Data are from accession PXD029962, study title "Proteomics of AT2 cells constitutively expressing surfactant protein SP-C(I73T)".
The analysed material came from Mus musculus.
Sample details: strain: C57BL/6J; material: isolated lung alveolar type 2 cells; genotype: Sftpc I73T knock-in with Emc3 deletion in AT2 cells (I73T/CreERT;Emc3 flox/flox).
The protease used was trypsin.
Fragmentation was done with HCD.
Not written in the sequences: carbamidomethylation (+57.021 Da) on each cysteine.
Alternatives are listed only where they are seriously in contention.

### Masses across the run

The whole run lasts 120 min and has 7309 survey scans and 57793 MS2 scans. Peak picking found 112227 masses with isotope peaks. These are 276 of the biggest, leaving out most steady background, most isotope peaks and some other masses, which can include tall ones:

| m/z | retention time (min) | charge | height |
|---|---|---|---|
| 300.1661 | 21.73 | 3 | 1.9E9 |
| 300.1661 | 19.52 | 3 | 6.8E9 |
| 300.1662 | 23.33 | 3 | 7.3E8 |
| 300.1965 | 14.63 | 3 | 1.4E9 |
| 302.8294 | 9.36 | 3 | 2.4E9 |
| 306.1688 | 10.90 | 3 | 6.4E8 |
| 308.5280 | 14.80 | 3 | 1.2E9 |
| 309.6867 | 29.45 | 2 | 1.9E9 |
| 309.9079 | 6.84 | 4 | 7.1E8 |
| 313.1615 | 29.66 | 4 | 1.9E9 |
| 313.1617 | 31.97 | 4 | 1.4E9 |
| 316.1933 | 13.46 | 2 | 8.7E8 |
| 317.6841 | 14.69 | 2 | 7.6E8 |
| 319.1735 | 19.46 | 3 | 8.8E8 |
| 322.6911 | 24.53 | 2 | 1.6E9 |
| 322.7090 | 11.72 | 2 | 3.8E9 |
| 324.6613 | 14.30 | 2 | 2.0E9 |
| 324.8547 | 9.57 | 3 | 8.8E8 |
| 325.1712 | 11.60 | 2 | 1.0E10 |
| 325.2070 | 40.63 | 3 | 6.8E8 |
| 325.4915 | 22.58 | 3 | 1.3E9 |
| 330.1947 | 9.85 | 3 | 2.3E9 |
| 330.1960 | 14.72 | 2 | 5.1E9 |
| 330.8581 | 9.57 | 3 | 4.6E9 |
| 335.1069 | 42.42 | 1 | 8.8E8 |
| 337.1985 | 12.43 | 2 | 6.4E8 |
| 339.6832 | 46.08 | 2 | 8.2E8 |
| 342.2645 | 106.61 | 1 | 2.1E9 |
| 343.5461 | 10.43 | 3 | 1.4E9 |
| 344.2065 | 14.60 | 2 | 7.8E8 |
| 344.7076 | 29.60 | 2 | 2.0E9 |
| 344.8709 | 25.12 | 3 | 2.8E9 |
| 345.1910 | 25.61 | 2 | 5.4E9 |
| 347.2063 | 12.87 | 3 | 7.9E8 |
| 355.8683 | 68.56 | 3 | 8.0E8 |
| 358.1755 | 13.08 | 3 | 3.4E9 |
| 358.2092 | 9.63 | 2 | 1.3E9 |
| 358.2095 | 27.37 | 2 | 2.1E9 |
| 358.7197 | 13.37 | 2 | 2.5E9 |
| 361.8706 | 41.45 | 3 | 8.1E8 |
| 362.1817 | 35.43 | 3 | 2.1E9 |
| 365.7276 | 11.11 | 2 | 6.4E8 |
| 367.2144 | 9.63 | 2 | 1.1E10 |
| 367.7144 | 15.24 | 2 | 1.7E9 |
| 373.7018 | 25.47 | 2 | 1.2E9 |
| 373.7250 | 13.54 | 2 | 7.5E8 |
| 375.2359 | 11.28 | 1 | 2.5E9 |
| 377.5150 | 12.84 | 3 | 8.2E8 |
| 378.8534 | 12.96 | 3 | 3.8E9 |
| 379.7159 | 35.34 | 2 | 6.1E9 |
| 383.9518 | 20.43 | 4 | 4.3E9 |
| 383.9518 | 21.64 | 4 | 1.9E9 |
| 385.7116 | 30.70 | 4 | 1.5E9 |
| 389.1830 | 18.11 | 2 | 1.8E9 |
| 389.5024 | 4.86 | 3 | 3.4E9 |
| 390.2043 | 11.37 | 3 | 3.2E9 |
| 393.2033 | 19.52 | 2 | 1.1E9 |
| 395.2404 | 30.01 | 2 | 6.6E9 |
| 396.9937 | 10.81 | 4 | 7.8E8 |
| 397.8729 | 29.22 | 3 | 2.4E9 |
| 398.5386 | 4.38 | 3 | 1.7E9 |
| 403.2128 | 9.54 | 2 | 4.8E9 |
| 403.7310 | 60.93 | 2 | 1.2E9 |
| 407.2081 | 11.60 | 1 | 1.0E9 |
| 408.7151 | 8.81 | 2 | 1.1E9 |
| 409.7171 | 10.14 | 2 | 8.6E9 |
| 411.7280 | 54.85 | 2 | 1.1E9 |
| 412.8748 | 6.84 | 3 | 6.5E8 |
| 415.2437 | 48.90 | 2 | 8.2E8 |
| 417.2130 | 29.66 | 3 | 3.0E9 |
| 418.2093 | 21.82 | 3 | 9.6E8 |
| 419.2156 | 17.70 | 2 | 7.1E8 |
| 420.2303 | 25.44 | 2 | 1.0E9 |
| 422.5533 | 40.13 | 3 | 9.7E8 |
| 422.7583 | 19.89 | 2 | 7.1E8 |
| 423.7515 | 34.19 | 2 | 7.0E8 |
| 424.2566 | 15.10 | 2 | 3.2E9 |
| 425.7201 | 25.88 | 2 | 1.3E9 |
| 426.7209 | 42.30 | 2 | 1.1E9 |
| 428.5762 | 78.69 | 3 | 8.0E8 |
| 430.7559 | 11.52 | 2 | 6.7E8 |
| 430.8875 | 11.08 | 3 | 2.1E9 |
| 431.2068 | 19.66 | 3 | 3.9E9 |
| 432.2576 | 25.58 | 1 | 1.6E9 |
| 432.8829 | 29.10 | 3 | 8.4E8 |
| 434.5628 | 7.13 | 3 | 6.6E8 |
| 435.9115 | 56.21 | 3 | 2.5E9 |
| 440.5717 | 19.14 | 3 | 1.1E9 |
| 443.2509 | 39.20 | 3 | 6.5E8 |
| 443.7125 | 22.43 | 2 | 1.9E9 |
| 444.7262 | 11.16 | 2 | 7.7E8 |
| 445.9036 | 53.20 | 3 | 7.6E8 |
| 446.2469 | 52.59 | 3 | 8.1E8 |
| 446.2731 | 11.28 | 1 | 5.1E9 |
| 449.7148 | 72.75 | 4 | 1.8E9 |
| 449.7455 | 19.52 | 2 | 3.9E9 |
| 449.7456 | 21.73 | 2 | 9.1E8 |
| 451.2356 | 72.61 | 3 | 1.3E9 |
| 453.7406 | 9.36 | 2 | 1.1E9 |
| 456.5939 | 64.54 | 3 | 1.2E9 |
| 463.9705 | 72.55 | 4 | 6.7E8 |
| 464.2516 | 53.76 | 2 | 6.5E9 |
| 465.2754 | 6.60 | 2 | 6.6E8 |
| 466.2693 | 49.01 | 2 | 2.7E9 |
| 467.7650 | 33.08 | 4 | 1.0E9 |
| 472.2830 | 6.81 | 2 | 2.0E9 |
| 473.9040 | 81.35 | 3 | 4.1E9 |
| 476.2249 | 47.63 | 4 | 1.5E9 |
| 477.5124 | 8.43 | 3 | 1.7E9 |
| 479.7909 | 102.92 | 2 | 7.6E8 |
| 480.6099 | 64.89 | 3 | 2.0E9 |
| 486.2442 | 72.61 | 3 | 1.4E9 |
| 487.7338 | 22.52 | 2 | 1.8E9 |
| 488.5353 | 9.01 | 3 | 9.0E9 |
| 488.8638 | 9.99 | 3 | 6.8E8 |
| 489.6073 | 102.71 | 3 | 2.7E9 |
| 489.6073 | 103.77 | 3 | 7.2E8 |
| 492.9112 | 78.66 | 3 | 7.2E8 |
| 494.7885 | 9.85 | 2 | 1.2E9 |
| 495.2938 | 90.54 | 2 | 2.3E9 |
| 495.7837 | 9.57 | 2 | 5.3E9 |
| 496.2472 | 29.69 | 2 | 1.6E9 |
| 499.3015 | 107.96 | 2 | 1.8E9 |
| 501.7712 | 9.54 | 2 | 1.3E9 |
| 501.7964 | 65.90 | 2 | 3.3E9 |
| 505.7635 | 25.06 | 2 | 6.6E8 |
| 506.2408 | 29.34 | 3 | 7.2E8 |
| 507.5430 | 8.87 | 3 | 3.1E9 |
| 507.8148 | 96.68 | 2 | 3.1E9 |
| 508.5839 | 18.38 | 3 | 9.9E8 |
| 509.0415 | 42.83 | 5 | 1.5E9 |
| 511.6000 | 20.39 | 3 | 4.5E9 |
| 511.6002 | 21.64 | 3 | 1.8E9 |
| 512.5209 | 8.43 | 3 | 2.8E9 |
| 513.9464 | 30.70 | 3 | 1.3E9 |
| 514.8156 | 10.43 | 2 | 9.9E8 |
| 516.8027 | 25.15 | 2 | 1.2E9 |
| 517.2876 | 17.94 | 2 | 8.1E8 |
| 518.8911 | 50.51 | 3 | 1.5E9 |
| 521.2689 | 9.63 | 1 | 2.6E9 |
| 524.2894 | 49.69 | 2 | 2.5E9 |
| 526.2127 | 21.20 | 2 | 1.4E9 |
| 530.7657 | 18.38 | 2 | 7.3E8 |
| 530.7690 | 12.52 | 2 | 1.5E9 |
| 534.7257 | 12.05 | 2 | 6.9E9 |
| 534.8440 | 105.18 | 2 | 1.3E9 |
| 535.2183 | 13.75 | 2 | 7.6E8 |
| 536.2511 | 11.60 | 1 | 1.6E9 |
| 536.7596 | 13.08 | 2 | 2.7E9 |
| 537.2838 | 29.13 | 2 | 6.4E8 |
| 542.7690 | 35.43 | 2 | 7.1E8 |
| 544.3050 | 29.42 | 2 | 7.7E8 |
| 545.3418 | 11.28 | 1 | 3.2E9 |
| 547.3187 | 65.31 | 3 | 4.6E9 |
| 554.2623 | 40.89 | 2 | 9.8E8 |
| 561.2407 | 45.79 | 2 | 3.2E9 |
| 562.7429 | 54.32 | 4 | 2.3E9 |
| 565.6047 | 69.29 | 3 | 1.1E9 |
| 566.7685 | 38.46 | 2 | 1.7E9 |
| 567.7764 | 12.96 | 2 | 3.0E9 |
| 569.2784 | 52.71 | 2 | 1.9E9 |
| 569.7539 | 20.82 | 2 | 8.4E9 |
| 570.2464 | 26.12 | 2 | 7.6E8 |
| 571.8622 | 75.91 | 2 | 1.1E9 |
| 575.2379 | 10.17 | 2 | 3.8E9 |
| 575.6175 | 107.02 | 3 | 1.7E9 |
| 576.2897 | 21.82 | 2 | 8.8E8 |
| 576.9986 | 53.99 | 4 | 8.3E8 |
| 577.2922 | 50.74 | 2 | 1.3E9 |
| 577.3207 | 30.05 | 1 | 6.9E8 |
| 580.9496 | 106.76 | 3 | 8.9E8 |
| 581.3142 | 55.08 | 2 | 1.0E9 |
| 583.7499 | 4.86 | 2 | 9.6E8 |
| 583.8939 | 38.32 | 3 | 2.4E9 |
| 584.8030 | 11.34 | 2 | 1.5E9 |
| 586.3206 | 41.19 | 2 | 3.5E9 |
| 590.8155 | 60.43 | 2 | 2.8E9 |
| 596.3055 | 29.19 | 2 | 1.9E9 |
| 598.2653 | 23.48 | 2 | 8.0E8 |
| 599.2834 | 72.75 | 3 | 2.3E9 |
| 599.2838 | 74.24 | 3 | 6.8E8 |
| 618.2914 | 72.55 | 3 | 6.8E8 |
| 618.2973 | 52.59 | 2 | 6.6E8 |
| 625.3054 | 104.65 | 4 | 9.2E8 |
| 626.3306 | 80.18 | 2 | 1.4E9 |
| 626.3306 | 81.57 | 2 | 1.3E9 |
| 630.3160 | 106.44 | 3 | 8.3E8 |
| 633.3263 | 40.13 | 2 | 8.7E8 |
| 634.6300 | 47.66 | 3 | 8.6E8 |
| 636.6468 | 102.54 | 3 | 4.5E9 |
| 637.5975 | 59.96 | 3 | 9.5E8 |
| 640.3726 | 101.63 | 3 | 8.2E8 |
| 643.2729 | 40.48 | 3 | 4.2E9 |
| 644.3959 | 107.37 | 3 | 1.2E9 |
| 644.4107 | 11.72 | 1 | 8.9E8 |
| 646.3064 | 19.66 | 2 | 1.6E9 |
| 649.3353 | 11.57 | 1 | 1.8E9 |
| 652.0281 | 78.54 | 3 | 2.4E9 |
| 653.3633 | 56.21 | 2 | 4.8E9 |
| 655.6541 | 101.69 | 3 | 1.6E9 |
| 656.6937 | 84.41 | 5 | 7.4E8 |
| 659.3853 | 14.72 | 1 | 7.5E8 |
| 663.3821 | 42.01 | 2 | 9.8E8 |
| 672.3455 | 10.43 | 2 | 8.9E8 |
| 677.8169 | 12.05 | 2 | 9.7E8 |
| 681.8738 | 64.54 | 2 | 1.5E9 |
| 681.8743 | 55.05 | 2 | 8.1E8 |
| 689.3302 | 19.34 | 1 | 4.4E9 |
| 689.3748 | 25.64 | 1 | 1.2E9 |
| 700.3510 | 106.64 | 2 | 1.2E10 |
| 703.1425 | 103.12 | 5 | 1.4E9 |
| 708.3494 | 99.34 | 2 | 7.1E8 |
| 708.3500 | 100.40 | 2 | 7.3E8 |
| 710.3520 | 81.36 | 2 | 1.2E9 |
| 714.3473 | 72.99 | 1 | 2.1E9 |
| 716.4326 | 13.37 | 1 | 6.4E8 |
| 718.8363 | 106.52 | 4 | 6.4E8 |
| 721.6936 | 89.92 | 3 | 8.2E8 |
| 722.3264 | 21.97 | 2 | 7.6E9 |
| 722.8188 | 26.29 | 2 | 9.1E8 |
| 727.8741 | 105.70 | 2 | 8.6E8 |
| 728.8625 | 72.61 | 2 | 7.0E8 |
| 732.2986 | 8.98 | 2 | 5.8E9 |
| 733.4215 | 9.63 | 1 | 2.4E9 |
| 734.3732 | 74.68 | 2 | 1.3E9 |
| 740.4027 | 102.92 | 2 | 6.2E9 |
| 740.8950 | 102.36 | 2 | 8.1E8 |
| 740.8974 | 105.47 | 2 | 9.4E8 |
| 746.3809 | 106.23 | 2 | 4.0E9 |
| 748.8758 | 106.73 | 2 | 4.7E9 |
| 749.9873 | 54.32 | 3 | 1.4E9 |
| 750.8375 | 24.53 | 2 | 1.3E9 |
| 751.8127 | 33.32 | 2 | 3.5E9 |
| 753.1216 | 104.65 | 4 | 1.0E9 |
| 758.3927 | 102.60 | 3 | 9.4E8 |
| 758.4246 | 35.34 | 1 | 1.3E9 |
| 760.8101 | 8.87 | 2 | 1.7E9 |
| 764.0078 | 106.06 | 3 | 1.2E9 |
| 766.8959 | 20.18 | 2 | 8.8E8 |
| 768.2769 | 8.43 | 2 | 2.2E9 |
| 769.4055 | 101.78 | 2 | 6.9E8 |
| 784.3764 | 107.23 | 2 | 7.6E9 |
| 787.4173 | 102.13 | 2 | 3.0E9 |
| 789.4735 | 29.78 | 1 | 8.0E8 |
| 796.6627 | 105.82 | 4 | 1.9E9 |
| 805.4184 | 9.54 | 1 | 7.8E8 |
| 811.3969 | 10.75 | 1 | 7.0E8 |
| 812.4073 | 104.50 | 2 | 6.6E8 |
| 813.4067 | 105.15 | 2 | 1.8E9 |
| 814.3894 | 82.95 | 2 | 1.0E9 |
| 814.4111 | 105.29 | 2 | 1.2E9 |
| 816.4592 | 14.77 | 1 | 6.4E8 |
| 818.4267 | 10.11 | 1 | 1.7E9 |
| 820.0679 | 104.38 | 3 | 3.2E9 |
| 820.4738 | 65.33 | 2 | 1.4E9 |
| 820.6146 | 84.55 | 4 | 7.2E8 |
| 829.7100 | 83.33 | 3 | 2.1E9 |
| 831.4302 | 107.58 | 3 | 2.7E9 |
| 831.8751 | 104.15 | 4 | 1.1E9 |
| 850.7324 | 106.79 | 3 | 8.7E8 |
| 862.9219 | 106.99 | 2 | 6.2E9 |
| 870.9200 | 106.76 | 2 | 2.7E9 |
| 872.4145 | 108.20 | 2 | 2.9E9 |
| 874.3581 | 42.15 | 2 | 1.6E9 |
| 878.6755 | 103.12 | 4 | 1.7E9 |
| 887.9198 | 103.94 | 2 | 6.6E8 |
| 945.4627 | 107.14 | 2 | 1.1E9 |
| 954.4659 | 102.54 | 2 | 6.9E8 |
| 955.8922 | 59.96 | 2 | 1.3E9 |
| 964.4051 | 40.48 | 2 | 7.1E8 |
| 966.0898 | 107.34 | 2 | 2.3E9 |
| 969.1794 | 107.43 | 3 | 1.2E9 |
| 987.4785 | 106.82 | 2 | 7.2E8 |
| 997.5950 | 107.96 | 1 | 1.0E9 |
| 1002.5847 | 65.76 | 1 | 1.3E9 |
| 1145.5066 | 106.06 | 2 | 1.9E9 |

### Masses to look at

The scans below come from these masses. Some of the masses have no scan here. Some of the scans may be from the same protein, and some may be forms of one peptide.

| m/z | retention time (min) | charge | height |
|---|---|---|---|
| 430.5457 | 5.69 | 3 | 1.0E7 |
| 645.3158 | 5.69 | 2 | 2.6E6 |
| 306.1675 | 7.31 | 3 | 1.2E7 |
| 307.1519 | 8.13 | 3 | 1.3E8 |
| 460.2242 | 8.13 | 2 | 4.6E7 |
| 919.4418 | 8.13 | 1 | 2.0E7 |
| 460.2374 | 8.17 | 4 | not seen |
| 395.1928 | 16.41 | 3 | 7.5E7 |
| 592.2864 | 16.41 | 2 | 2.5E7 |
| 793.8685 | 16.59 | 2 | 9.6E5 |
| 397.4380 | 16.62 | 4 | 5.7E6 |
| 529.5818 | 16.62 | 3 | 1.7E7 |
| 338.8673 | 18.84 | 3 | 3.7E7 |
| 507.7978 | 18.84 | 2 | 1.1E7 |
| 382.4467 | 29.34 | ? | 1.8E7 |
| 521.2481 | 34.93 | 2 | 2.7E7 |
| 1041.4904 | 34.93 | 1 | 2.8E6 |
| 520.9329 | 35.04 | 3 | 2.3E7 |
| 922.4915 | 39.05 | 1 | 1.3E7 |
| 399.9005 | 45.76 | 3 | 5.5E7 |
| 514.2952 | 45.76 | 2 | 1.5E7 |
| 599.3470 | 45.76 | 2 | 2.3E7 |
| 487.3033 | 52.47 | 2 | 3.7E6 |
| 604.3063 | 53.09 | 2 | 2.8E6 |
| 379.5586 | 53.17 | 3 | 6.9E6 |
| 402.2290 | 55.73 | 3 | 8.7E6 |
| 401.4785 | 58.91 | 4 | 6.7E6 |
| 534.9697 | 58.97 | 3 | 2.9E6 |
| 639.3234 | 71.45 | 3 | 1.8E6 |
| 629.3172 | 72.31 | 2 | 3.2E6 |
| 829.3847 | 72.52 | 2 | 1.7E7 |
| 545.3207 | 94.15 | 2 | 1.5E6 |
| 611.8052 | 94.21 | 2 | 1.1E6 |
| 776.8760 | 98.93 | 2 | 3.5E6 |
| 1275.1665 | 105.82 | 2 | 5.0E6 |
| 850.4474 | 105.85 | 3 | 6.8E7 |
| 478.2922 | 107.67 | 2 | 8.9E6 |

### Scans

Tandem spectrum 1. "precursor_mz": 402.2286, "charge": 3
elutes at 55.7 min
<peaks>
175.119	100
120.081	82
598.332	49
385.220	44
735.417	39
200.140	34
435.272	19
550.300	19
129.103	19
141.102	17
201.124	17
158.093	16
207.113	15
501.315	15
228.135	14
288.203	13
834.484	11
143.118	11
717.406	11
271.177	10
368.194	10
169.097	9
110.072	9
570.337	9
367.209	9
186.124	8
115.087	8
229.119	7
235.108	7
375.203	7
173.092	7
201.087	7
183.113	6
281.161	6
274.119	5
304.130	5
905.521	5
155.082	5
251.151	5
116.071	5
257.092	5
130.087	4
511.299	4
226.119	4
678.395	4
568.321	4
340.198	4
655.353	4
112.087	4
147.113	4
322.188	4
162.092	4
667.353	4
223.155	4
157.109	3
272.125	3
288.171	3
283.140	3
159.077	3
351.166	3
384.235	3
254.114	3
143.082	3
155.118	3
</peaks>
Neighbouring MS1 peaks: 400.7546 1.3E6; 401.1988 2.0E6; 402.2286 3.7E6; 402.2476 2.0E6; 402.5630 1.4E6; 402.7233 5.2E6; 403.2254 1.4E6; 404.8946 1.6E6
Putative peptide: VEAAVGKDLFR
Confidence: 99%
From: Glutathione S-transferase theta-1 (Gstt1, Q64471)
Identified fragments:
112.087  immonium R-NH3
115.087  int. AA-CO
120.081  immonium F
143.082  int. AA
157.109  y1-H2O
158.093  y1-NH3
173.092  int. EA-CO
175.119  y1
186.124  int. GK
201.087  int. EA
201.124  a2
228.135  int. AVG
229.119  b2
254.114  int. EAA-H2O
272.125  int. EAA
322.188  y2
435.272  y3
550.300  y4
678.395  y5
717.406  y6-H2O
735.417  y6
834.484  y7
905.521  y8

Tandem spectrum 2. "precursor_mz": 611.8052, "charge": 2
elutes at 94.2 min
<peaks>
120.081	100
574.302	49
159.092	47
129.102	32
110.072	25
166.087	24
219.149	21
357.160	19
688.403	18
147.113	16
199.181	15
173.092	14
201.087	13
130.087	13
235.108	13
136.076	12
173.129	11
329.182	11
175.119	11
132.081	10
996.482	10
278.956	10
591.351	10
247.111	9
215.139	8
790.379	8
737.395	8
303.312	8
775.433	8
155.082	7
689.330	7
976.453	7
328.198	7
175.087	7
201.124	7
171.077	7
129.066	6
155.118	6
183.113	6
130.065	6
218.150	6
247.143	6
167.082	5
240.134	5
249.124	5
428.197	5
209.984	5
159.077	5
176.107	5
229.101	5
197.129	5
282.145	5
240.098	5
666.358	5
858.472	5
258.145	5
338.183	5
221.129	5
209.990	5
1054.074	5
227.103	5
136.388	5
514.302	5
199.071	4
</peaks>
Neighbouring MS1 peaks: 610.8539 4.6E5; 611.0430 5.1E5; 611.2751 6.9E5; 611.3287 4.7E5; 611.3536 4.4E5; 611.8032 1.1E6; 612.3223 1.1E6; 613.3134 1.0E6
Putative peptide: VFWTDPMQAK
Confidence: 99%
From: Low-density lipoprotein receptor-related protein 2 (Lrp2, A2ARV4)
Identified fragments:
120.081  immonium F
129.102  y1-H2O
130.087  y1-NH3
147.113  y1
159.092  immonium W
201.124  y2-NH3
218.150  y2
219.149  a2
229.101  int. PM
247.143  b2
328.198  y3-H2O
329.182  y3-NH3
357.160  int. PMQ
428.197  int. PMQA
574.302  y5
689.330  y6
790.379  y7
976.453  y8

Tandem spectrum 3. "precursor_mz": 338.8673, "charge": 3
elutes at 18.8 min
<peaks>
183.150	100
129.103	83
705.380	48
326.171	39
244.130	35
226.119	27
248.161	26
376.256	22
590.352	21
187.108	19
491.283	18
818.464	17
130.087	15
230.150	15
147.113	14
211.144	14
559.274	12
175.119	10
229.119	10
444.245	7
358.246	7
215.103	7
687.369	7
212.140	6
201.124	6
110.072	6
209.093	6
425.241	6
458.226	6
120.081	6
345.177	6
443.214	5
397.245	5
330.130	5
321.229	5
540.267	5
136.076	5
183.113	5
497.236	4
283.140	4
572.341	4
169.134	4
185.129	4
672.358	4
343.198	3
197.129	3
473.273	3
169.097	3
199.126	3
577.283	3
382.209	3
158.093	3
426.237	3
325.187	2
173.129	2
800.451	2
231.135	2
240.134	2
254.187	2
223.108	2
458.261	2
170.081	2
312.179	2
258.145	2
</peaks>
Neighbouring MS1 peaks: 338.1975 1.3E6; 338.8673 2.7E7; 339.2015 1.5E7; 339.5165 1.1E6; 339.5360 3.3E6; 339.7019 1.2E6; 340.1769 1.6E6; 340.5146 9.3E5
Putative peptide: VPIDVDKTK
Confidence: 99%
From: Nucleobindin-2 (Nucb2, P81117)
Identified fragments:
129.103  y1-H2O
130.087  y1-NH3
147.113  y1
169.134  a2
197.129  b2
230.150  y2-H2O
231.135  y2-NH3
248.161  y2
326.171  int. PID
330.130  int. DVD
343.198  int. VDK
345.177  int. DKT
358.246  y3-H2O
376.256  y3
397.245  a4
425.241  b4
443.214  int. IDVD
444.245  int. VDKT
458.226  int. DVDK
458.261  y8^2+
473.273  y4-H2O
491.283  y4
540.267  int. PIDVD
572.341  y5-H2O
590.352  y5
687.369  y6-H2O
705.380  y6
800.451  y7-H2O
818.464  y7

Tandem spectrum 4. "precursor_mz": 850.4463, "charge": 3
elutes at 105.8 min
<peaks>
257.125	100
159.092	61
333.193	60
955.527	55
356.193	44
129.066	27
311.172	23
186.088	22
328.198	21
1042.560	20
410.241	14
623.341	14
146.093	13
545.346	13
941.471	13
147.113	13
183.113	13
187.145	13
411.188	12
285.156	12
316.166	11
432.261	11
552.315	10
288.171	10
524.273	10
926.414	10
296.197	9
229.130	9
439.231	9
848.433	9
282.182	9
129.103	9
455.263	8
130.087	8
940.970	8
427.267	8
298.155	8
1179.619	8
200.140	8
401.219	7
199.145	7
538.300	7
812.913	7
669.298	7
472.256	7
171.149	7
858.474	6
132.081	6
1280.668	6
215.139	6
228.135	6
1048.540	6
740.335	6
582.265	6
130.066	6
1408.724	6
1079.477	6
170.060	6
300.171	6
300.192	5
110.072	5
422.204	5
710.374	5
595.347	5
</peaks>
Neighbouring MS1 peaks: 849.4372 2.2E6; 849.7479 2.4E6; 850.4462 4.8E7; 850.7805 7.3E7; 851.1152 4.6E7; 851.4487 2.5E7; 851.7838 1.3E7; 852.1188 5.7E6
Putative peptide: AGQVVTIWASGAGATHSPPTDLVWK
Confidence: 99%
From: Prelamin-A/C (Lmna, P48678)
Identified fragments:
110.072  immonium H
129.066  b2
129.103  y1-H2O
130.087  y1-NH3
147.113  y1
159.092  immonium W
171.149  int. VV-CO
186.088  int. GQ
187.145  int. TI-CO
199.145  int. VV
200.140  int. QV-CO
215.139  int. TI
228.135  int. QV
229.130  a3
257.125  b3
282.182  int. VVT-H2O
285.156  int. GQV
300.171  int. IW
300.192  int. VVT
316.166  y2-NH3
328.198  a4
333.193  y2
356.193  b4
401.219  int. TIW
411.188  int. PPTD
427.267  a5
432.261  y3
455.263  b5
472.256  int. TIWA
524.273  int. PPTDL
538.300  b6-H2O
545.346  y4
623.341  int. PPTDLV
858.474  y7
940.970  y18^2+
941.471  y18^2+ isotope
955.527  y8
1042.560  y9
1179.619  y10
1280.668  y11
1408.724  y13

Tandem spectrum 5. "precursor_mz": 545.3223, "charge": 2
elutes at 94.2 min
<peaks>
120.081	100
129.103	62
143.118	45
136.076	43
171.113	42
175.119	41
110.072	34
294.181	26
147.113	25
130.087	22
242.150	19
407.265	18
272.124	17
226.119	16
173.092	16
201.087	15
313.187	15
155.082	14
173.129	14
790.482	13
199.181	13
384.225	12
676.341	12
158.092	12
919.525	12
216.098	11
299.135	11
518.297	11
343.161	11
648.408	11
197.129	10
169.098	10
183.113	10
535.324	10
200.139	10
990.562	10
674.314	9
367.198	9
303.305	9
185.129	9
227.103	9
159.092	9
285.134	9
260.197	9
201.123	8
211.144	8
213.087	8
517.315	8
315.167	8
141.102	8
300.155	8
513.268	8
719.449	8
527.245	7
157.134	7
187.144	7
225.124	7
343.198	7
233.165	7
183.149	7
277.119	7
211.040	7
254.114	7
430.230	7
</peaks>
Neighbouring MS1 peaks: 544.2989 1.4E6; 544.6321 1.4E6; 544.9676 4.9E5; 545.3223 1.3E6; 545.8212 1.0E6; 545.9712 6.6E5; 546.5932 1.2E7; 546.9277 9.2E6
Putative peptide: VAEAALQIFK
Confidence: 99%
From: Sister chromatid cohesion protein PDS5 homolog B (Pds5b, Q4VA53)
Identified fragments:
120.081  immonium F
129.103  y1-H2O
130.087  y1-NH3
143.118  a2
147.113  y1
171.113  b2
254.114  int. AEA-H2O
272.124  int. AEA
294.181  y2
300.155  b3
313.187  int. ALQ
343.161  int. AEAA
384.225  int. AALQ
407.265  y3
517.315  y4-H2O
518.297  y4-NH3
535.324  y4
648.408  y5
719.449  y6
790.482  y7
919.525  y8
990.562  y9

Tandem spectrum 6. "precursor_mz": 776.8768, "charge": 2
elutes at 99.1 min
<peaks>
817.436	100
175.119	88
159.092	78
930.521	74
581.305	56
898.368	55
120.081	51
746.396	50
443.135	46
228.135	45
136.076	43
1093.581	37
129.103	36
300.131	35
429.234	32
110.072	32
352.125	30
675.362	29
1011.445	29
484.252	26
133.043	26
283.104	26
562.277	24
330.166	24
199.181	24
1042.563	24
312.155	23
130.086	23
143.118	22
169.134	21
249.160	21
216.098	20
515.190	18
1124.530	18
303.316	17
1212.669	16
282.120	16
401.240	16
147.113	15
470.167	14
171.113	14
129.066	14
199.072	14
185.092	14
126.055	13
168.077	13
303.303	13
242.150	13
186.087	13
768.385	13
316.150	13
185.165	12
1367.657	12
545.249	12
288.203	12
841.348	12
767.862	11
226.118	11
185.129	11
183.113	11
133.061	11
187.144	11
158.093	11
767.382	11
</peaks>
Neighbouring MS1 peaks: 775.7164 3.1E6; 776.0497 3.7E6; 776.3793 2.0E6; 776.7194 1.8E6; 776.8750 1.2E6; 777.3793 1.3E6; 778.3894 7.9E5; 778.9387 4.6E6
Putative peptide: QGNCYLAAINCLR
Confidence: 99%
From: Nuclear pore complex protein Nup160 (Nup160, Q9Z0W3)
Identified fragments:
133.043  immonium C(cam)
136.076  immonium Y
158.093  a2
168.077  b2-H2O
175.119  y1
186.087  b2
282.120  b3-H2O
283.104  b3-NH3
288.203  y2
300.131  b3
443.135  b4-NH3
545.249  y4-NH3
562.277  y4
675.362  y5
746.396  y6
767.862  prec-H2O^2+
817.436  y7
930.521  y8
1093.581  y9
1367.657  y11

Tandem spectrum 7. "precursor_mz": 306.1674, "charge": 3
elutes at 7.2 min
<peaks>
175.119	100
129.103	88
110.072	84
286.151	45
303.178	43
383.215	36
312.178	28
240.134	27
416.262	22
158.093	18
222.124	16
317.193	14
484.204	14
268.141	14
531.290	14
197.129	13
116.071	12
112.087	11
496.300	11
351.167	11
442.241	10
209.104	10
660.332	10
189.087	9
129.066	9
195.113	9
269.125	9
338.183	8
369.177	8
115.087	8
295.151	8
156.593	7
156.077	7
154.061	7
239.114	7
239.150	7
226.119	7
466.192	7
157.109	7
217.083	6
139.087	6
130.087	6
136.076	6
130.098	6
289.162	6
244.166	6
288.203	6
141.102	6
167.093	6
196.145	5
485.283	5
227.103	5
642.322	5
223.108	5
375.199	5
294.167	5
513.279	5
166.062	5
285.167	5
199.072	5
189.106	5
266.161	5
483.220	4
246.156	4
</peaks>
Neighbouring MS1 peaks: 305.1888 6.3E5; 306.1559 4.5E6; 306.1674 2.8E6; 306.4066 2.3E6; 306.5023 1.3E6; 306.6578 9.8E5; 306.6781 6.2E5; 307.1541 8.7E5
Putative peptide: QKEDLQR
Confidence: 99%
From: Nucleobindin-2 (Nucb2, P81117) (or a close relative)
Identified fragments:
112.087  immonium R-NH3
157.109  y1-H2O
158.093  y1-NH3
175.119  y1
239.150  b2-H2O
240.134  b2-NH3
285.167  y2-H2O
286.151  y2-NH3
303.178  y2
369.177  b3-NH3
416.262  y3
483.220  b4-H2O
484.204  b4-NH3
513.279  y4-H2O
531.290  y4
642.322  y5-H2O
660.332  y5

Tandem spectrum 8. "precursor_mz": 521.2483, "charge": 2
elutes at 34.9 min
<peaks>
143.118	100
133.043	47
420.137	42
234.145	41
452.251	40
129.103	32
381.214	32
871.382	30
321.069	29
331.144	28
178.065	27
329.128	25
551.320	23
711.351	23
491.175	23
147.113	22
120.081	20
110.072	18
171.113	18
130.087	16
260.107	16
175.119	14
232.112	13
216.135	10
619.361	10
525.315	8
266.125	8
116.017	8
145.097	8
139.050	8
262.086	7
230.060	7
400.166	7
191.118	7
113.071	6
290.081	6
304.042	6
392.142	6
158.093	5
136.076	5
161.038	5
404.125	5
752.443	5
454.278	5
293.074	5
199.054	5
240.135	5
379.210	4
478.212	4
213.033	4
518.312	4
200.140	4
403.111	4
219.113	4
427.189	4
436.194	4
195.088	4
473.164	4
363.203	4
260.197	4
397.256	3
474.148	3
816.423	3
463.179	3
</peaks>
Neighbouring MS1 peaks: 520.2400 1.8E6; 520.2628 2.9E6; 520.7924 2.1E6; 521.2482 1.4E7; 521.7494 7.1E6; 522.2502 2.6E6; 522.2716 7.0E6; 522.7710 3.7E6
Putative peptide: AVCCVAFSK
Confidence: 99%
From: Echinoderm microtubule-associated protein-like 2 (Eml2, Q7TNG5)
Identified fragments:
120.081  immonium F
129.103  y1-H2O
130.087  y1-NH3
133.043  immonium C(cam)
143.118  a2
147.113  y1
171.113  b2
191.118  int. AF-CO
216.135  y2-H2O
219.113  int. AF
232.112  int. VC-CO
234.145  y2
260.107  int. VC
293.074  int. CC-CO
321.069  int. CC
331.144  b3
363.203  y3-H2O
381.214  y3
420.137  int. VCC
427.189  y7-H2O^2+
436.194  y7^2+
452.251  y4
463.179  a4
473.164  b4-H2O
478.212  int. CVAF
491.175  b4
551.320  y5
711.351  y6
871.382  y7

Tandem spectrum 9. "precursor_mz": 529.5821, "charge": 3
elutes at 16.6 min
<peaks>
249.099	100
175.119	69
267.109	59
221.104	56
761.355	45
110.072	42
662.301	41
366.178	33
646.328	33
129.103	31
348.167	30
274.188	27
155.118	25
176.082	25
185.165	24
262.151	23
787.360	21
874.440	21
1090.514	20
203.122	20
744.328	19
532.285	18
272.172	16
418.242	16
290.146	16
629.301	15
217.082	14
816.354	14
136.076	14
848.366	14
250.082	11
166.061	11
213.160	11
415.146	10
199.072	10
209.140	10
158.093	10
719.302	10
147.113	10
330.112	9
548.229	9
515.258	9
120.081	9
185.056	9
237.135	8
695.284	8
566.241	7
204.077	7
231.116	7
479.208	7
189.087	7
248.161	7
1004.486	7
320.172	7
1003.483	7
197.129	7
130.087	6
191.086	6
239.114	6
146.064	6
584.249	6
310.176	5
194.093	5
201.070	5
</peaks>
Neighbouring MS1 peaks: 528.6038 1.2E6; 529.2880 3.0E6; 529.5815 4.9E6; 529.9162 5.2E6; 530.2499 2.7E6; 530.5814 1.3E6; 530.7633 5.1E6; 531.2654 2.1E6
Putative peptide: EHVMSEIDNNKDR
Confidence: 99%
From: Nucleobindin-2 (Nucb2, P81117)
Identified fragments:
110.072  immonium H
158.093  y1-NH3
175.119  y1
189.087  int. SE-CO
199.072  int. SE-H2O
203.122  int. VM-CO
209.140  int. HV-CO
217.082  int. SE
231.116  int. VM
237.135  int. HV
239.114  a2
249.099  b2-H2O
267.109  b2
290.146  y2
348.167  b3-H2O
366.178  b3
418.242  y3
479.208  b4-H2O
515.258  y4-NH3
532.285  y4
566.241  b5-H2O
584.249  b5
629.301  y5-NH3
646.328  y5
695.284  b6-H2O
744.328  y6-NH3
761.355  y6
874.440  y7
1003.483  y8
1004.486  y8 isotope
1090.514  y9

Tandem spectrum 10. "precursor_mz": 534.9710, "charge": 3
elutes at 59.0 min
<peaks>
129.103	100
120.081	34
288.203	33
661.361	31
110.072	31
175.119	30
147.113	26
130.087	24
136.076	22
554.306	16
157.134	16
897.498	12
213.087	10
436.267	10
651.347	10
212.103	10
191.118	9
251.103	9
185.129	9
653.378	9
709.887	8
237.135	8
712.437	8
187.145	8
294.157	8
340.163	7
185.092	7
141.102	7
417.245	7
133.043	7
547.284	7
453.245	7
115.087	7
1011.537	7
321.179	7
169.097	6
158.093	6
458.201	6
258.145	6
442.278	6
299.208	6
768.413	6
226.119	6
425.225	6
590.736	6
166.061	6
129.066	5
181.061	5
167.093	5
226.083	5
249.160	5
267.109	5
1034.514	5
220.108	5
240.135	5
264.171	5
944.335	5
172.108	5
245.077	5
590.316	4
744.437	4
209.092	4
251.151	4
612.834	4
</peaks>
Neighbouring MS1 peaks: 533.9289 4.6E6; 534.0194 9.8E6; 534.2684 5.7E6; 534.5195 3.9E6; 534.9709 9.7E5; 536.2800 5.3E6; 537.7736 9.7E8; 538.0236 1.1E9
Putative peptide: LAPPGRNPFVHELR
Confidence: 99%
From: Lysophosphatidylcholine acyltransferase 1 (Lpcat1, Q3TFD2)
Identified fragments:
110.072  immonium H
120.081  immonium F
157.134  a2
158.093  y1-NH3
175.119  y1
185.129  b2
264.171  b3-H2O
288.203  y2
417.245  y3
425.225  int. PGRN
554.306  y4
612.834  y10^2+
653.378  y5
661.361  y11^2+
709.887  y12^2+
897.498  y7
1011.537  y8

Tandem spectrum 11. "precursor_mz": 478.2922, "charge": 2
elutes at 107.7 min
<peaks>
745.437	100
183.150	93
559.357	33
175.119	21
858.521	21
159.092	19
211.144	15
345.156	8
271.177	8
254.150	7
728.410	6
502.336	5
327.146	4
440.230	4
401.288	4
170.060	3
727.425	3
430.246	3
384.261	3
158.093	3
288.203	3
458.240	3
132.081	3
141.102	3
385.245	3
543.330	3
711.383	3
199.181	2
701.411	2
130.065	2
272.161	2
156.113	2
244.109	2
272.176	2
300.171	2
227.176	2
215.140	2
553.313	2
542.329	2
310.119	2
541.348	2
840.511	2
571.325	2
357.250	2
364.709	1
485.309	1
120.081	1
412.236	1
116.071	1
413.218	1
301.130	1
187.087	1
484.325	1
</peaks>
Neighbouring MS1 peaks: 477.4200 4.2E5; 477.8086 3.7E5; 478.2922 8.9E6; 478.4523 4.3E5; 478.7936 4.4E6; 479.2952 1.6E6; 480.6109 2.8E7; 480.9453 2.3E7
Putative peptide: PIWGTLIR
Confidence: 99%
From: Lysophosphatidylcholine acyltransferase 1 (Lpcat1, Q3TFD2)
Identified fragments:
158.093  y1-NH3
159.092  immonium W
175.119  y1
183.150  a2
199.181  int. LI-CO
211.144  b2
215.140  int. TL
227.176  int. LI
244.109  int. WG
254.150  int. GTL-H2O
271.177  y2-NH3
272.161  int. GTL
272.176  int. IW-CO
288.203  y2
300.171  int. IW
327.146  int. WGT-H2O
345.156  int. WGT
364.709  y6-NH3^2+
384.261  y3-NH3
385.245  int. GTLI
401.288  y3
458.240  int. IWGT
484.325  y4-H2O
485.309  y4-NH3
502.336  y4
541.348  y5-H2O
542.329  y5-NH3
559.357  y5
727.425  y6-H2O
728.410  y6-NH3
745.437  y6
840.511  y7-H2O
858.521  y7

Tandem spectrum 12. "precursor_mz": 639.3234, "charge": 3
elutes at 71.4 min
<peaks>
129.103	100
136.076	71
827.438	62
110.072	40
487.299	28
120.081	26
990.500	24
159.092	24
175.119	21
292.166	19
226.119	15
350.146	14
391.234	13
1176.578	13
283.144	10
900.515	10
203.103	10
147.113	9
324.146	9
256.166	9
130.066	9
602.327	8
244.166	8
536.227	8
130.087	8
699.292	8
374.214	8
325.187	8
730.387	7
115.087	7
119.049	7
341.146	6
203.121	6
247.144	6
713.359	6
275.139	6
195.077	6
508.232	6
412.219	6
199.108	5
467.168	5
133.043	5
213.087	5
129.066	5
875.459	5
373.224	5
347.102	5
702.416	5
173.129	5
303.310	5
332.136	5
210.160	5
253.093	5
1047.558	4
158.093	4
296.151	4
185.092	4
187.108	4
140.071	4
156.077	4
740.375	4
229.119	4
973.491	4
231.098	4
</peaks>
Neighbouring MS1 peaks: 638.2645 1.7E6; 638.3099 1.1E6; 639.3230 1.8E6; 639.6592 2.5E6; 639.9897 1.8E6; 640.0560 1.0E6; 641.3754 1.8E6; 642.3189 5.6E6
Putative peptide: YKVPDHWYPQDLQAR
Confidence: 99%
From: Glutathione S-transferase theta-1 (Gstt1, Q64471)
Identified fragments:
110.072  immonium H
136.076  immonium Y
158.093  y1-NH3
159.092  immonium W
175.119  y1
185.092  int. PD-CO
213.087  int. PD
226.119  int. PQ
229.119  int. DL
253.093  int. DH
275.139  b2-NH3
292.166  b2
296.151  int. HW-CO
324.146  int. HW
341.146  int. PQD
350.146  int. PDH
373.224  b3-H2O
374.214  y3
391.234  b3
487.299  y4
536.227  int. PDHW
602.327  y5
699.292  int. PDHWY
713.359  y6-NH3
730.387  y6
740.375  b6
827.438  y7
990.500  y8
1176.578  y9

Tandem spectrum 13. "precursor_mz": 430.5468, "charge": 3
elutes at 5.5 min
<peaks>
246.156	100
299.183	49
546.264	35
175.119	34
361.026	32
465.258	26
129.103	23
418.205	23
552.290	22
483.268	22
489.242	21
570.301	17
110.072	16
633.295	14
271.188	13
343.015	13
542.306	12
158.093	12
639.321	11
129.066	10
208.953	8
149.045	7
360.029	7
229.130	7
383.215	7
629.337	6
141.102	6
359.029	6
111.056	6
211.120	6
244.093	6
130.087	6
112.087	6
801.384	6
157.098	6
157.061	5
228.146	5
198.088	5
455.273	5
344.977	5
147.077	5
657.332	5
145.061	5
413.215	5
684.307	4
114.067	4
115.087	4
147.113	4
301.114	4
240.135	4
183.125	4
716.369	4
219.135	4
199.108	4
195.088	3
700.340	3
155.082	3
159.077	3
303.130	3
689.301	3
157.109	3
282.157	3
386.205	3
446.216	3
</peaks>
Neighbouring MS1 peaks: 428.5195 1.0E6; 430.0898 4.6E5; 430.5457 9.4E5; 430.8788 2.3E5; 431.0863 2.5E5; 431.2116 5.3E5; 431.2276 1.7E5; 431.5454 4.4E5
Putative peptide: RAAPSSSSGAGDAR
Confidence: 99%
From: Lysophosphatidylcholine acyltransferase 1 (Lpcat1, Q3TFD2)
Identified fragments:
112.087  immonium R-NH3
129.066  int. GA
145.061  int. SG
157.109  y1-H2O
158.093  y1-NH3
175.119  y1
211.120  b2-NH3
228.146  b2
229.130  y2-NH3
240.135  int. AAP
244.093  int. AGD
246.156  y2
271.188  a3
282.157  b3-NH3
299.183  b3
301.114  int. GAGD
303.130  int. SSGA
418.205  y4
455.273  a5
465.258  b5-H2O
483.268  b5
489.242  y5
542.306  a6
546.264  y6
552.290  b6-H2O
570.301  b6
629.337  a7
633.295  y7
639.321  b7-H2O
657.332  b7
801.384  b9

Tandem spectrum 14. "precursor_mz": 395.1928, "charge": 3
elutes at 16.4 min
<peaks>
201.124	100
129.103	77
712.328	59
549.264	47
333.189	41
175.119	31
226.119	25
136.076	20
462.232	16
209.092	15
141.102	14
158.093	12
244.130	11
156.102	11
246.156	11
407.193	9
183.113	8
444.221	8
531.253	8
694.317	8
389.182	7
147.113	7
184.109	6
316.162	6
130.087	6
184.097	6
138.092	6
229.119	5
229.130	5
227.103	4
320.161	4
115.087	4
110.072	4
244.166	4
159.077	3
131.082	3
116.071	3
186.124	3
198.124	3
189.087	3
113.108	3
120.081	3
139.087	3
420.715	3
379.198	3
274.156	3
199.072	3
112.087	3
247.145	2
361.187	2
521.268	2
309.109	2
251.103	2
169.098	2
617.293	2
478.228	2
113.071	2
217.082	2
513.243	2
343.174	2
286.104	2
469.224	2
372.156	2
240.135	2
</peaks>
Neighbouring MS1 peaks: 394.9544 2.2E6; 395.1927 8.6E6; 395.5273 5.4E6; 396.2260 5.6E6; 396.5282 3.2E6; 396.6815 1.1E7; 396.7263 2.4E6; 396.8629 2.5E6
Putative peptide: DLDKYSESAR
Confidence: 99%
From: Lysophosphatidylcholine acyltransferase 1 (Lpcat1, Q3TFD2)
Identified fragments:
112.087  immonium R-NH3
131.082  int. SA-CO
136.076  immonium Y
158.093  y1-NH3
159.077  int. SA
175.119  y1
189.087  int. SE-CO
199.072  int. SE-H2O
201.124  a2
217.082  int. SE
229.119  b2
229.130  y2-NH3
244.130  int. DK
246.156  y2
251.103  int. YS
316.162  y3-NH3
333.189  y3
361.187  int. KYS-H2O
379.198  int. KYS
407.193  int. DKY
420.715  y7^2+
444.221  y4-H2O
462.232  y4
469.224  y8-H2O^2+
478.228  y8^2+
531.253  y5-H2O
549.264  y5
617.293  b5-H2O
694.317  y6-H2O
712.328  y6

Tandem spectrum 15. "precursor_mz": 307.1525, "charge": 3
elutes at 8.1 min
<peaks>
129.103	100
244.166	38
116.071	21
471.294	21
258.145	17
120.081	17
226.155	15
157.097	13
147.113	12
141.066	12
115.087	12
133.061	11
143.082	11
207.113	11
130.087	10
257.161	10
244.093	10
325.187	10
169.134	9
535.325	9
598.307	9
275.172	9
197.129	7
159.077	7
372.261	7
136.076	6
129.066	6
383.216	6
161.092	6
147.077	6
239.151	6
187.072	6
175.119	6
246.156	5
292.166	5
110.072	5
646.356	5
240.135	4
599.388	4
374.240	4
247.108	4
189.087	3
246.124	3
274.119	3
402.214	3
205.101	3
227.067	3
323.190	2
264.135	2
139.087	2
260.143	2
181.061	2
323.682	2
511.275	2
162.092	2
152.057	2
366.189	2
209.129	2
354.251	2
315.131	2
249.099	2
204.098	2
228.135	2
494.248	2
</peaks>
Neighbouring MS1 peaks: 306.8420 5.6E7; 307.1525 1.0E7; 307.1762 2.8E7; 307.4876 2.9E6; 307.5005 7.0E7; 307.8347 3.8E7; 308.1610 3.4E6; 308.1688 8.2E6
Putative peptide: SSFSQHAR
Confidence: 90%
From: Prelamin-A/C (Lmna, P48678)
Identified fragments:
110.072  immonium H
120.081  immonium F
147.077  a2
175.119  y1
246.156  y2
366.189  y3-NH3
383.216  y3
494.248  y4-NH3
511.275  y4
598.307  y5

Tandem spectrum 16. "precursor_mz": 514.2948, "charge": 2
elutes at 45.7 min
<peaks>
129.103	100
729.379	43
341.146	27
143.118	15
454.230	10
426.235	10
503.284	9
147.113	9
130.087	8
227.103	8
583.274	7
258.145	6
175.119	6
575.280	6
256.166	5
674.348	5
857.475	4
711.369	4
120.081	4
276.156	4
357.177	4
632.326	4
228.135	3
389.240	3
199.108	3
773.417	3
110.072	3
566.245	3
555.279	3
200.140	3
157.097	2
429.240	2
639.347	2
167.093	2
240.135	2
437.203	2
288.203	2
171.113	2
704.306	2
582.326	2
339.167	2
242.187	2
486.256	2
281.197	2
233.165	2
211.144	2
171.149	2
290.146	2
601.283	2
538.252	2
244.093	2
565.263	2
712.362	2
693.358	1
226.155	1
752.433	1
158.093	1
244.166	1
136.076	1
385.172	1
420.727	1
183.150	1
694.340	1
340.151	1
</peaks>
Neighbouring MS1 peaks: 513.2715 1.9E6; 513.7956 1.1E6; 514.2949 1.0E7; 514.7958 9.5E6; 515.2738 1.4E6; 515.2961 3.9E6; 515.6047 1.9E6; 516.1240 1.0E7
Putative peptide: GLKPENLEK
Confidence: 99%
From: Lysophosphatidylcholine acyltransferase 1 (Lpcat1, Q3TFD2)
Identified fragments:
129.103  y1-H2O
130.087  y1-NH3
143.118  a2
147.113  y1
171.113  b2
258.145  y2-H2O
276.156  y2
281.197  b3-H2O
339.167  int. ENL-H2O
341.146  int. PEN
357.177  int. ENL
389.240  y3
420.727  y7-NH3^2+
429.240  y7^2+
454.230  int. PENL
486.256  y4-NH3
503.284  y4
583.274  int. PENLE
632.326  y5
639.347  b6
711.369  y6-H2O
729.379  y6
752.433  b7
857.475  y7

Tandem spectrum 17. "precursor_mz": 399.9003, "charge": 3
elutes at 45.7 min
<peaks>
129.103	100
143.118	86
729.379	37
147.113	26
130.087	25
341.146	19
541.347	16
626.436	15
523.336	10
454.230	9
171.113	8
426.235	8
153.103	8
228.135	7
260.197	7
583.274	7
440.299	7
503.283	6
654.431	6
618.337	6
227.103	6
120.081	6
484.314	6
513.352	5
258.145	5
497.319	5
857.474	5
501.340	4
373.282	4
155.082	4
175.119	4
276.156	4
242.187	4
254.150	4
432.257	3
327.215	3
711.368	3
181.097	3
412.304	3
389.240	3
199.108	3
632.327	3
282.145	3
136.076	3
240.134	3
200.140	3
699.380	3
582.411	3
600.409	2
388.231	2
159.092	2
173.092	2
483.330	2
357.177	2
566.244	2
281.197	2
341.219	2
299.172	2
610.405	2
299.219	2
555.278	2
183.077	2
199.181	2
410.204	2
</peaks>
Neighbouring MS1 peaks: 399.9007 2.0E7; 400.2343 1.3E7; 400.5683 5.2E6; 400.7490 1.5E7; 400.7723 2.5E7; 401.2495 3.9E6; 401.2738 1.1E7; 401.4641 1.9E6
Relative to scan 16, the neutral mass is about 170.10 Da heavier. The two peak together, so the shorter may have broken off the longer in the ion source. The peaks in common include that scan's b2, y1, y2, y3, y4, y5, y6 and y7.
Putative peptide: GLGLKPENLEK
Confidence: 99%
From: Lysophosphatidylcholine acyltransferase 1 (Lpcat1, Q3TFD2)
Identified fragments:
129.103  y1-H2O
130.087  y1-NH3
143.118  a2
147.113  y1
153.103  b2-H2O
171.113  b2
199.108  int. PE-CO
200.140  a3
227.103  int. PE
228.135  b3
242.187  int. LK
258.145  y2-H2O
276.156  y2
341.146  int. PEN
341.219  b4
357.177  int. ENL
389.240  y3
454.230  int. PENL
503.283  y4
583.274  int. PENLE
632.327  y5
711.368  y6-H2O
729.379  y6
857.474  y7

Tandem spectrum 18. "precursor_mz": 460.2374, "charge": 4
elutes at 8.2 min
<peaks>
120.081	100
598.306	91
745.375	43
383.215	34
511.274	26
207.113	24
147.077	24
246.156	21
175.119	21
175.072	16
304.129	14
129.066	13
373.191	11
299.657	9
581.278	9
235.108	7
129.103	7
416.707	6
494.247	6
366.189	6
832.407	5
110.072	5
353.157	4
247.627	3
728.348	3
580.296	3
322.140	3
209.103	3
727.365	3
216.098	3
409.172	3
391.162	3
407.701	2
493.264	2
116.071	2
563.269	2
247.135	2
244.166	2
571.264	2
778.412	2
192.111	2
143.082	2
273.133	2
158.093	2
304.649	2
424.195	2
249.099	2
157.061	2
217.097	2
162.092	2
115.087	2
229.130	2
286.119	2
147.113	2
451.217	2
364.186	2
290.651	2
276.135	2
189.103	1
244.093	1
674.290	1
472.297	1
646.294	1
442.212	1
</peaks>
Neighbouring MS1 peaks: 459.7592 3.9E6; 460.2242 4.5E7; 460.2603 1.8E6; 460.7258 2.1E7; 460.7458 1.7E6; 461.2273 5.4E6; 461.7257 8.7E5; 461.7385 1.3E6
Putative peptide: KLESSESRSSFSQHAR via the M+2 peak
Confidence: 90%
From: Prelamin-A/C (Lmna, P48678)
Identified fragments:
110.072  immonium H
120.081  immonium F
147.077  int. SS-CO
157.061  int. SS-H2O
158.093  y1-NH3
175.072  int. SS
175.119  y1
192.111  y3^2+
207.113  int. SF-CO
209.103  int. HA
216.098  int. SQ
217.097  int. SF-H2O
229.130  y2-NH3
235.108  int. SF
246.156  y2
247.627  y4-NH3^2+
290.651  y5-H2O^2+
299.657  y5^2+
304.129  int. SSF-H2O
322.140  int. SSF
353.157  int. SQH
364.186  y6-H2O^2+
366.189  y3-NH3
373.191  y6^2+
383.215  y3
407.701  y7-H2O^2+
409.172  int. SSFS
416.707  y7^2+
424.195  int. SQHA
451.217  y8-H2O^2+
493.264  y4-H2O
494.247  y4-NH3
511.274  y4
580.296  y5-H2O
581.278  y5-NH3
598.306  y5
727.365  y6-H2O
728.348  y6-NH3
745.375  y6
832.407  y7

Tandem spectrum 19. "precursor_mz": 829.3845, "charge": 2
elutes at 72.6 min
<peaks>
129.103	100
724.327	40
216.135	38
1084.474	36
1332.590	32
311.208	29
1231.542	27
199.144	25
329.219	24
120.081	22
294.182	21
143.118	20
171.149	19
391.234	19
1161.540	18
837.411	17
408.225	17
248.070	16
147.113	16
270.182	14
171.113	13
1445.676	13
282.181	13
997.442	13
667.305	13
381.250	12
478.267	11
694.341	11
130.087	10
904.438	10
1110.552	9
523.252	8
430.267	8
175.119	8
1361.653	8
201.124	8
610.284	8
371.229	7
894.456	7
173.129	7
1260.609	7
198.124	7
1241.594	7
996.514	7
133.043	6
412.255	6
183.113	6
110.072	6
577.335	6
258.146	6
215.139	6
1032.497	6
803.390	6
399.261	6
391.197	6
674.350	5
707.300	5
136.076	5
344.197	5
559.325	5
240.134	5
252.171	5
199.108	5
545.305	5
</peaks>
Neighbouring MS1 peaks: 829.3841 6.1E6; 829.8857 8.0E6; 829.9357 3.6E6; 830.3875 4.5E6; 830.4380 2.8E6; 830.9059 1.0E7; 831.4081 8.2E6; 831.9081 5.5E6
Putative peptide: GISCMNTTVSESPFK
Confidence: 99%
From: Inorganic pyrophosphatase (Ppa1, Q9D819)
Identified fragments:
120.081  immonium F
129.103  y1-H2O
130.087  y1-NH3
133.043  immonium C(cam)
143.118  a2
147.113  y1
171.113  b2
240.134  b3-H2O
258.146  b3
294.182  y2
391.234  y3
478.267  y4
694.341  y6
894.456  y8

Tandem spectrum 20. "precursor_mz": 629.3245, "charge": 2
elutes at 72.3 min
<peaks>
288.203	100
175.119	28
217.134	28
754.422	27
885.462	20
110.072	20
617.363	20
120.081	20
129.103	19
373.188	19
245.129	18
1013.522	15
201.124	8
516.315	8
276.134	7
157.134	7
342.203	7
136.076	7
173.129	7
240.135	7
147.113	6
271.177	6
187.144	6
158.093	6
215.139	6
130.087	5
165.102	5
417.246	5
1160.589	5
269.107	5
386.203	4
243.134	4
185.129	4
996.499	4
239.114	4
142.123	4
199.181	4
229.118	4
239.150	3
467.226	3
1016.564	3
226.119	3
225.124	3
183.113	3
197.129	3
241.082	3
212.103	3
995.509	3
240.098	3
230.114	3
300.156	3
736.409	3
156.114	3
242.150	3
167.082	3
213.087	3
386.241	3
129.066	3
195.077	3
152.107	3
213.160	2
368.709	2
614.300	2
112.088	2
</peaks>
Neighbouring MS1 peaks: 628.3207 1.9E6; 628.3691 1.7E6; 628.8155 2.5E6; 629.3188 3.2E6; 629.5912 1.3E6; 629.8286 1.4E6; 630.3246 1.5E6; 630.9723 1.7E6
Putative peptide: PFQMHTVELR
Confidence: 99%
From: Glutathione S-transferase theta-1 (Gstt1, Q64471)
Identified fragments:
110.072  immonium H
112.088  immonium R-NH3
120.081  immonium F
158.093  y1-NH3
173.129  int. TV-CO
175.119  y1
183.113  int. TV-H2O
201.124  int. TV
215.139  int. EL-CO
217.134  a2
225.124  int. EL-H2O
229.118  int. VE
239.114  int. HT
243.134  int. EL
245.129  b2
269.107  int. MH
271.177  y2-NH3
276.134  int. FQ
288.203  y2
342.203  int. VEL
368.709  y6-H2O^2+
373.188  b3
417.246  y3
467.226  int. HTVE
516.315  y4
617.363  y5
736.409  y6-H2O
754.422  y6
885.462  y7
995.509  y8-H2O
996.499  y8-NH3
1013.522  y8
1160.589  y9

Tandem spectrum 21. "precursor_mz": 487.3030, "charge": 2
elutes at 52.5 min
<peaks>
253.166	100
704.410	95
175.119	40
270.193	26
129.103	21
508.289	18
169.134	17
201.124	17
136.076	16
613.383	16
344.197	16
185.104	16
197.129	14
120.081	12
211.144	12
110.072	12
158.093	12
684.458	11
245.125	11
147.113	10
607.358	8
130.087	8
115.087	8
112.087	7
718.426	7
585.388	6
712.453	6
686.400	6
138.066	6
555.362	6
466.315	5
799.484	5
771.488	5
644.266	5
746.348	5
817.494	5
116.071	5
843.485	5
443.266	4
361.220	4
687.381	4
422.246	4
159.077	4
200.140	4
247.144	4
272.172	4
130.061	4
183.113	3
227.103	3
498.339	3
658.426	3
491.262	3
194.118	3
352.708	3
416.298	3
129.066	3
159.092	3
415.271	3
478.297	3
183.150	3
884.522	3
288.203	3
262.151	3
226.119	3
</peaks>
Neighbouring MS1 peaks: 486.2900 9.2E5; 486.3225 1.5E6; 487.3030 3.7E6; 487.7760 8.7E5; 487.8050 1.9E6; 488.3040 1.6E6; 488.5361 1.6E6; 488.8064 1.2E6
Putative peptide: IRPVFVSR
Confidence: 99%
From: Lysophosphatidylcholine acyltransferase 1 (Lpcat1, Q3TFD2)
Identified fragments:
112.087  immonium R-NH3
120.081  immonium F
158.093  y1-NH3
169.134  int. PV-CO
175.119  y1
197.129  int. PV
245.125  y2-NH3
247.144  int. VF
253.166  b2-NH3
262.151  y2
270.193  b2
344.197  y3-NH3
352.708  y6^2+
361.220  y3
422.246  y7-NH3^2+
443.266  int. PVFV
466.315  b4
478.297  prec-H2O^2+
491.262  y4-NH3
508.289  y4
585.388  a5
607.358  y5
613.383  b5
684.458  a6
686.400  y6-H2O
687.381  y6-NH3
704.410  y6
712.453  b6
771.488  a7
799.484  b7
843.485  y7-NH3

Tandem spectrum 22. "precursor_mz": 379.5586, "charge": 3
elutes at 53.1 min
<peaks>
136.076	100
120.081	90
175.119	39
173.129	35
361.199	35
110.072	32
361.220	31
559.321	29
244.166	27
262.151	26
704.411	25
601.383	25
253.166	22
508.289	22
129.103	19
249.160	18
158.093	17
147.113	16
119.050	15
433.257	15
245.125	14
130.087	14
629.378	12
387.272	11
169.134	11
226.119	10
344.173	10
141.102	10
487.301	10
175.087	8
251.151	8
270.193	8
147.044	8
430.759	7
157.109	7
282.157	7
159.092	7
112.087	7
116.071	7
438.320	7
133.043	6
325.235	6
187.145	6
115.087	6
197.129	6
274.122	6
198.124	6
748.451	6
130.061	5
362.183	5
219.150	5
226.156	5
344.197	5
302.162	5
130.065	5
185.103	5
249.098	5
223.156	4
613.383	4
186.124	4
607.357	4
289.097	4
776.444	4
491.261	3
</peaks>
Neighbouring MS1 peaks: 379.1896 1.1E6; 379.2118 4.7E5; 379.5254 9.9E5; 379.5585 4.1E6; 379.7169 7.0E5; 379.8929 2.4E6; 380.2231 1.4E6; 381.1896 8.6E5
Against scan 21, the neutral mass is about 163.06 Da heavier. The peaks in common include that scan's y1, y2, y3, y4, y5 and y6. Moved by the same mass: that scan's b2 to 433.257 (b3 here), b4 to 629.378 (b5 here), b5 to 776.444 (b6 here).
Putative peptide: YIRPVFVSR
Confidence: 99%
From: Lysophosphatidylcholine acyltransferase 1 (Lpcat1, Q3TFD2)
Identified fragments:
112.087  immonium R-NH3
120.081  immonium F
136.076  immonium Y
157.109  y1-H2O
158.093  y1-NH3
169.134  int. PV-CO
175.119  y1
197.129  int. PV
245.125  y2-NH3
249.160  a2
262.151  y2
270.193  int. IR
344.197  y3-NH3
361.220  y3
430.759  y7^2+
433.257  b3
487.301  y8^2+
491.261  y4-NH3
508.289  y4
601.383  a5
607.357  y5
629.378  b5
704.411  y6
748.451  a6
776.444  b6

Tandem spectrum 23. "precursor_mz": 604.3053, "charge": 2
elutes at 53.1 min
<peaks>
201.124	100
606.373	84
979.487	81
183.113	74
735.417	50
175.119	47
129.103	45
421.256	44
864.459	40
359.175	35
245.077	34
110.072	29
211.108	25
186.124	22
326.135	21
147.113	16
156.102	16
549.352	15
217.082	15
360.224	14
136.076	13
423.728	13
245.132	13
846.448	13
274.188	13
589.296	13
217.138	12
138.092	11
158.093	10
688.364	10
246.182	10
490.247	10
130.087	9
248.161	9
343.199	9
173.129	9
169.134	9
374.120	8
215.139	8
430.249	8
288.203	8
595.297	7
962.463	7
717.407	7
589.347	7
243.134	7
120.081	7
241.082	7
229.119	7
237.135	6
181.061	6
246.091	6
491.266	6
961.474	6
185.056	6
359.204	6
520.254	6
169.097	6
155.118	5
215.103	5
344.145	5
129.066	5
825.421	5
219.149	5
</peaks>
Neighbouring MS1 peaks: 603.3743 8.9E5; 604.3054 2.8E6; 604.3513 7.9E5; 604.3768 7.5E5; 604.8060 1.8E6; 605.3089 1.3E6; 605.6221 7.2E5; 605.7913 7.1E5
Putative peptide: EVDEEGKFVR
Confidence: 99%
From: Prelamin-A/C (Lmna, P48678)
Identified fragments:
120.081  immonium F
158.093  y1-NH3
175.119  y1
186.124  int. GK
201.124  a2
211.108  b2-H2O
215.103  int. VD
217.082  int. DE-CO
229.119  b2
245.077  int. DE
274.188  y2
326.135  b3-H2O
344.145  b3
359.204  y6-H2O^2+
374.120  int. DEE
421.256  y3
423.728  y7-H2O^2+
490.247  y8^2+
549.352  y4
589.347  y5-NH3
595.297  prec-H2O^2+
606.373  y5
717.407  y6-H2O
735.417  y6
846.448  y7-H2O
864.459  y7
961.474  y8-H2O
962.463  y8-NH3
979.487  y8

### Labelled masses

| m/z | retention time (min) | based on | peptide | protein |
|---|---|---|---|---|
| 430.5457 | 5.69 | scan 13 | RAAPSSSSGAGDAR | Lpcat1 |
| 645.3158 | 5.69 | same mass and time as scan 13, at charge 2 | RAAPSSSSGAGDAR | Lpcat1 |
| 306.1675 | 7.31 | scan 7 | QKEDLQR | Nucb2 (or a close relative) |
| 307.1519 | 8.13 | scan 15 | SSFSQHAR | Lmna |
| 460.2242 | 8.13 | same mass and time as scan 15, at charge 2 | SSFSQHAR | Lmna |
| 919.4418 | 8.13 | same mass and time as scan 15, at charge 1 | SSFSQHAR | Lmna |
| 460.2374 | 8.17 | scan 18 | KLESSESRSSFSQHAR via the M+2 peak | Lmna |
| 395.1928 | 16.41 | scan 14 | DLDKYSESAR | Lpcat1 |
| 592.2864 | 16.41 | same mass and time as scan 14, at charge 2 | DLDKYSESAR | Lpcat1 |
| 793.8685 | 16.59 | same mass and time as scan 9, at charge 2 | EHVMSEIDNNKDR | Nucb2 |
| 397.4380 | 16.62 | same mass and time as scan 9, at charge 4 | EHVMSEIDNNKDR | Nucb2 |
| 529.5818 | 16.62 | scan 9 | EHVMSEIDNNKDR | Nucb2 |
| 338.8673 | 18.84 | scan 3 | VPIDVDKTK | Nucb2 |
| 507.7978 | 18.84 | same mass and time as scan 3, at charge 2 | VPIDVDKTK | Nucb2 |
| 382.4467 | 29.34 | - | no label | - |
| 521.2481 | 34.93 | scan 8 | AVCCVAFSK | Eml2 |
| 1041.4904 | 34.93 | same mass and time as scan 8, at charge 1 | AVCCVAFSK | Eml2 |
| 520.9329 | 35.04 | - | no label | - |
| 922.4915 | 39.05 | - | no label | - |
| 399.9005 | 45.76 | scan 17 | GLGLKPENLEK | Lpcat1 |
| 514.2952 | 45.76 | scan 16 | GLKPENLEK | Lpcat1 |
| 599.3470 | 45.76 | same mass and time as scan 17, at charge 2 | GLGLKPENLEK | Lpcat1 |
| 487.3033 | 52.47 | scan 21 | IRPVFVSR | Lpcat1 |
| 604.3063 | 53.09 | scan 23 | EVDEEGKFVR | Lmna |
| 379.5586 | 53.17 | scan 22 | YIRPVFVSR | Lpcat1 |
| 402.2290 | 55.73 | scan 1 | VEAAVGKDLFR | Gstt1 |
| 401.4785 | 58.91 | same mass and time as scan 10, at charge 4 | LAPPGRNPFVHELR | Lpcat1 |
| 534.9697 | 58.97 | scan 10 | LAPPGRNPFVHELR | Lpcat1 |
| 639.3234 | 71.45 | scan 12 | YKVPDHWYPQDLQAR | Gstt1 |
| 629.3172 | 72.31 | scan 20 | PFQMHTVELR | Gstt1 |
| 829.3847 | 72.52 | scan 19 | GISCMNTTVSESPFK | Ppa1 |
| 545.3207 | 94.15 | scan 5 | VAEAALQIFK | Pds5b |
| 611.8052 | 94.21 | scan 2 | VFWTDPMQAK | Lrp2 |
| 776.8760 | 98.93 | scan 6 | QGNCYLAAINCLR | Nup160 |
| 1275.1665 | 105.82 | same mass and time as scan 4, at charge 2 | AGQVVTIWASGAGATHSPPTDLVWK | Lmna |
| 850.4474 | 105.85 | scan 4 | AGQVVTIWASGAGATHSPPTDLVWK | Lmna |
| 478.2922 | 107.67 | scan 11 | PIWGTLIR | Lpcat1 |

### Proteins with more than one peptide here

- Scans 1, 12 and 20: 3 peptides of Glutathione S-transferase theta-1 (Gstt1, Q64471). These scans cover residues 27-36, 78-92 and 198-208 of its 240 residues.
- Scans 3, 7 and 9: 3 peptides of Nucleobindin-2 (Nucb2, P81117). These scans cover residues 25-33, 299-311 and 371-377 of its 420 residues. 1 of the peptides could also come from a close relative.
- Scans 4, 15, 18 and 23: 4 peptides of Prelamin-A/C (Lmna, P48678). These scans cover residues 420-435, 444-453 and 491-515 of its 665 residues.
- Scans 10, 11, 13, 14, 16, 17, 21 and 22: 8 peptides of Lysophosphatidylcholine acyltransferase 1 (Lpcat1, Q3TFD2). These scans cover residues 9-22, 24-37, 161-177 and 340-360 of its 534 residues.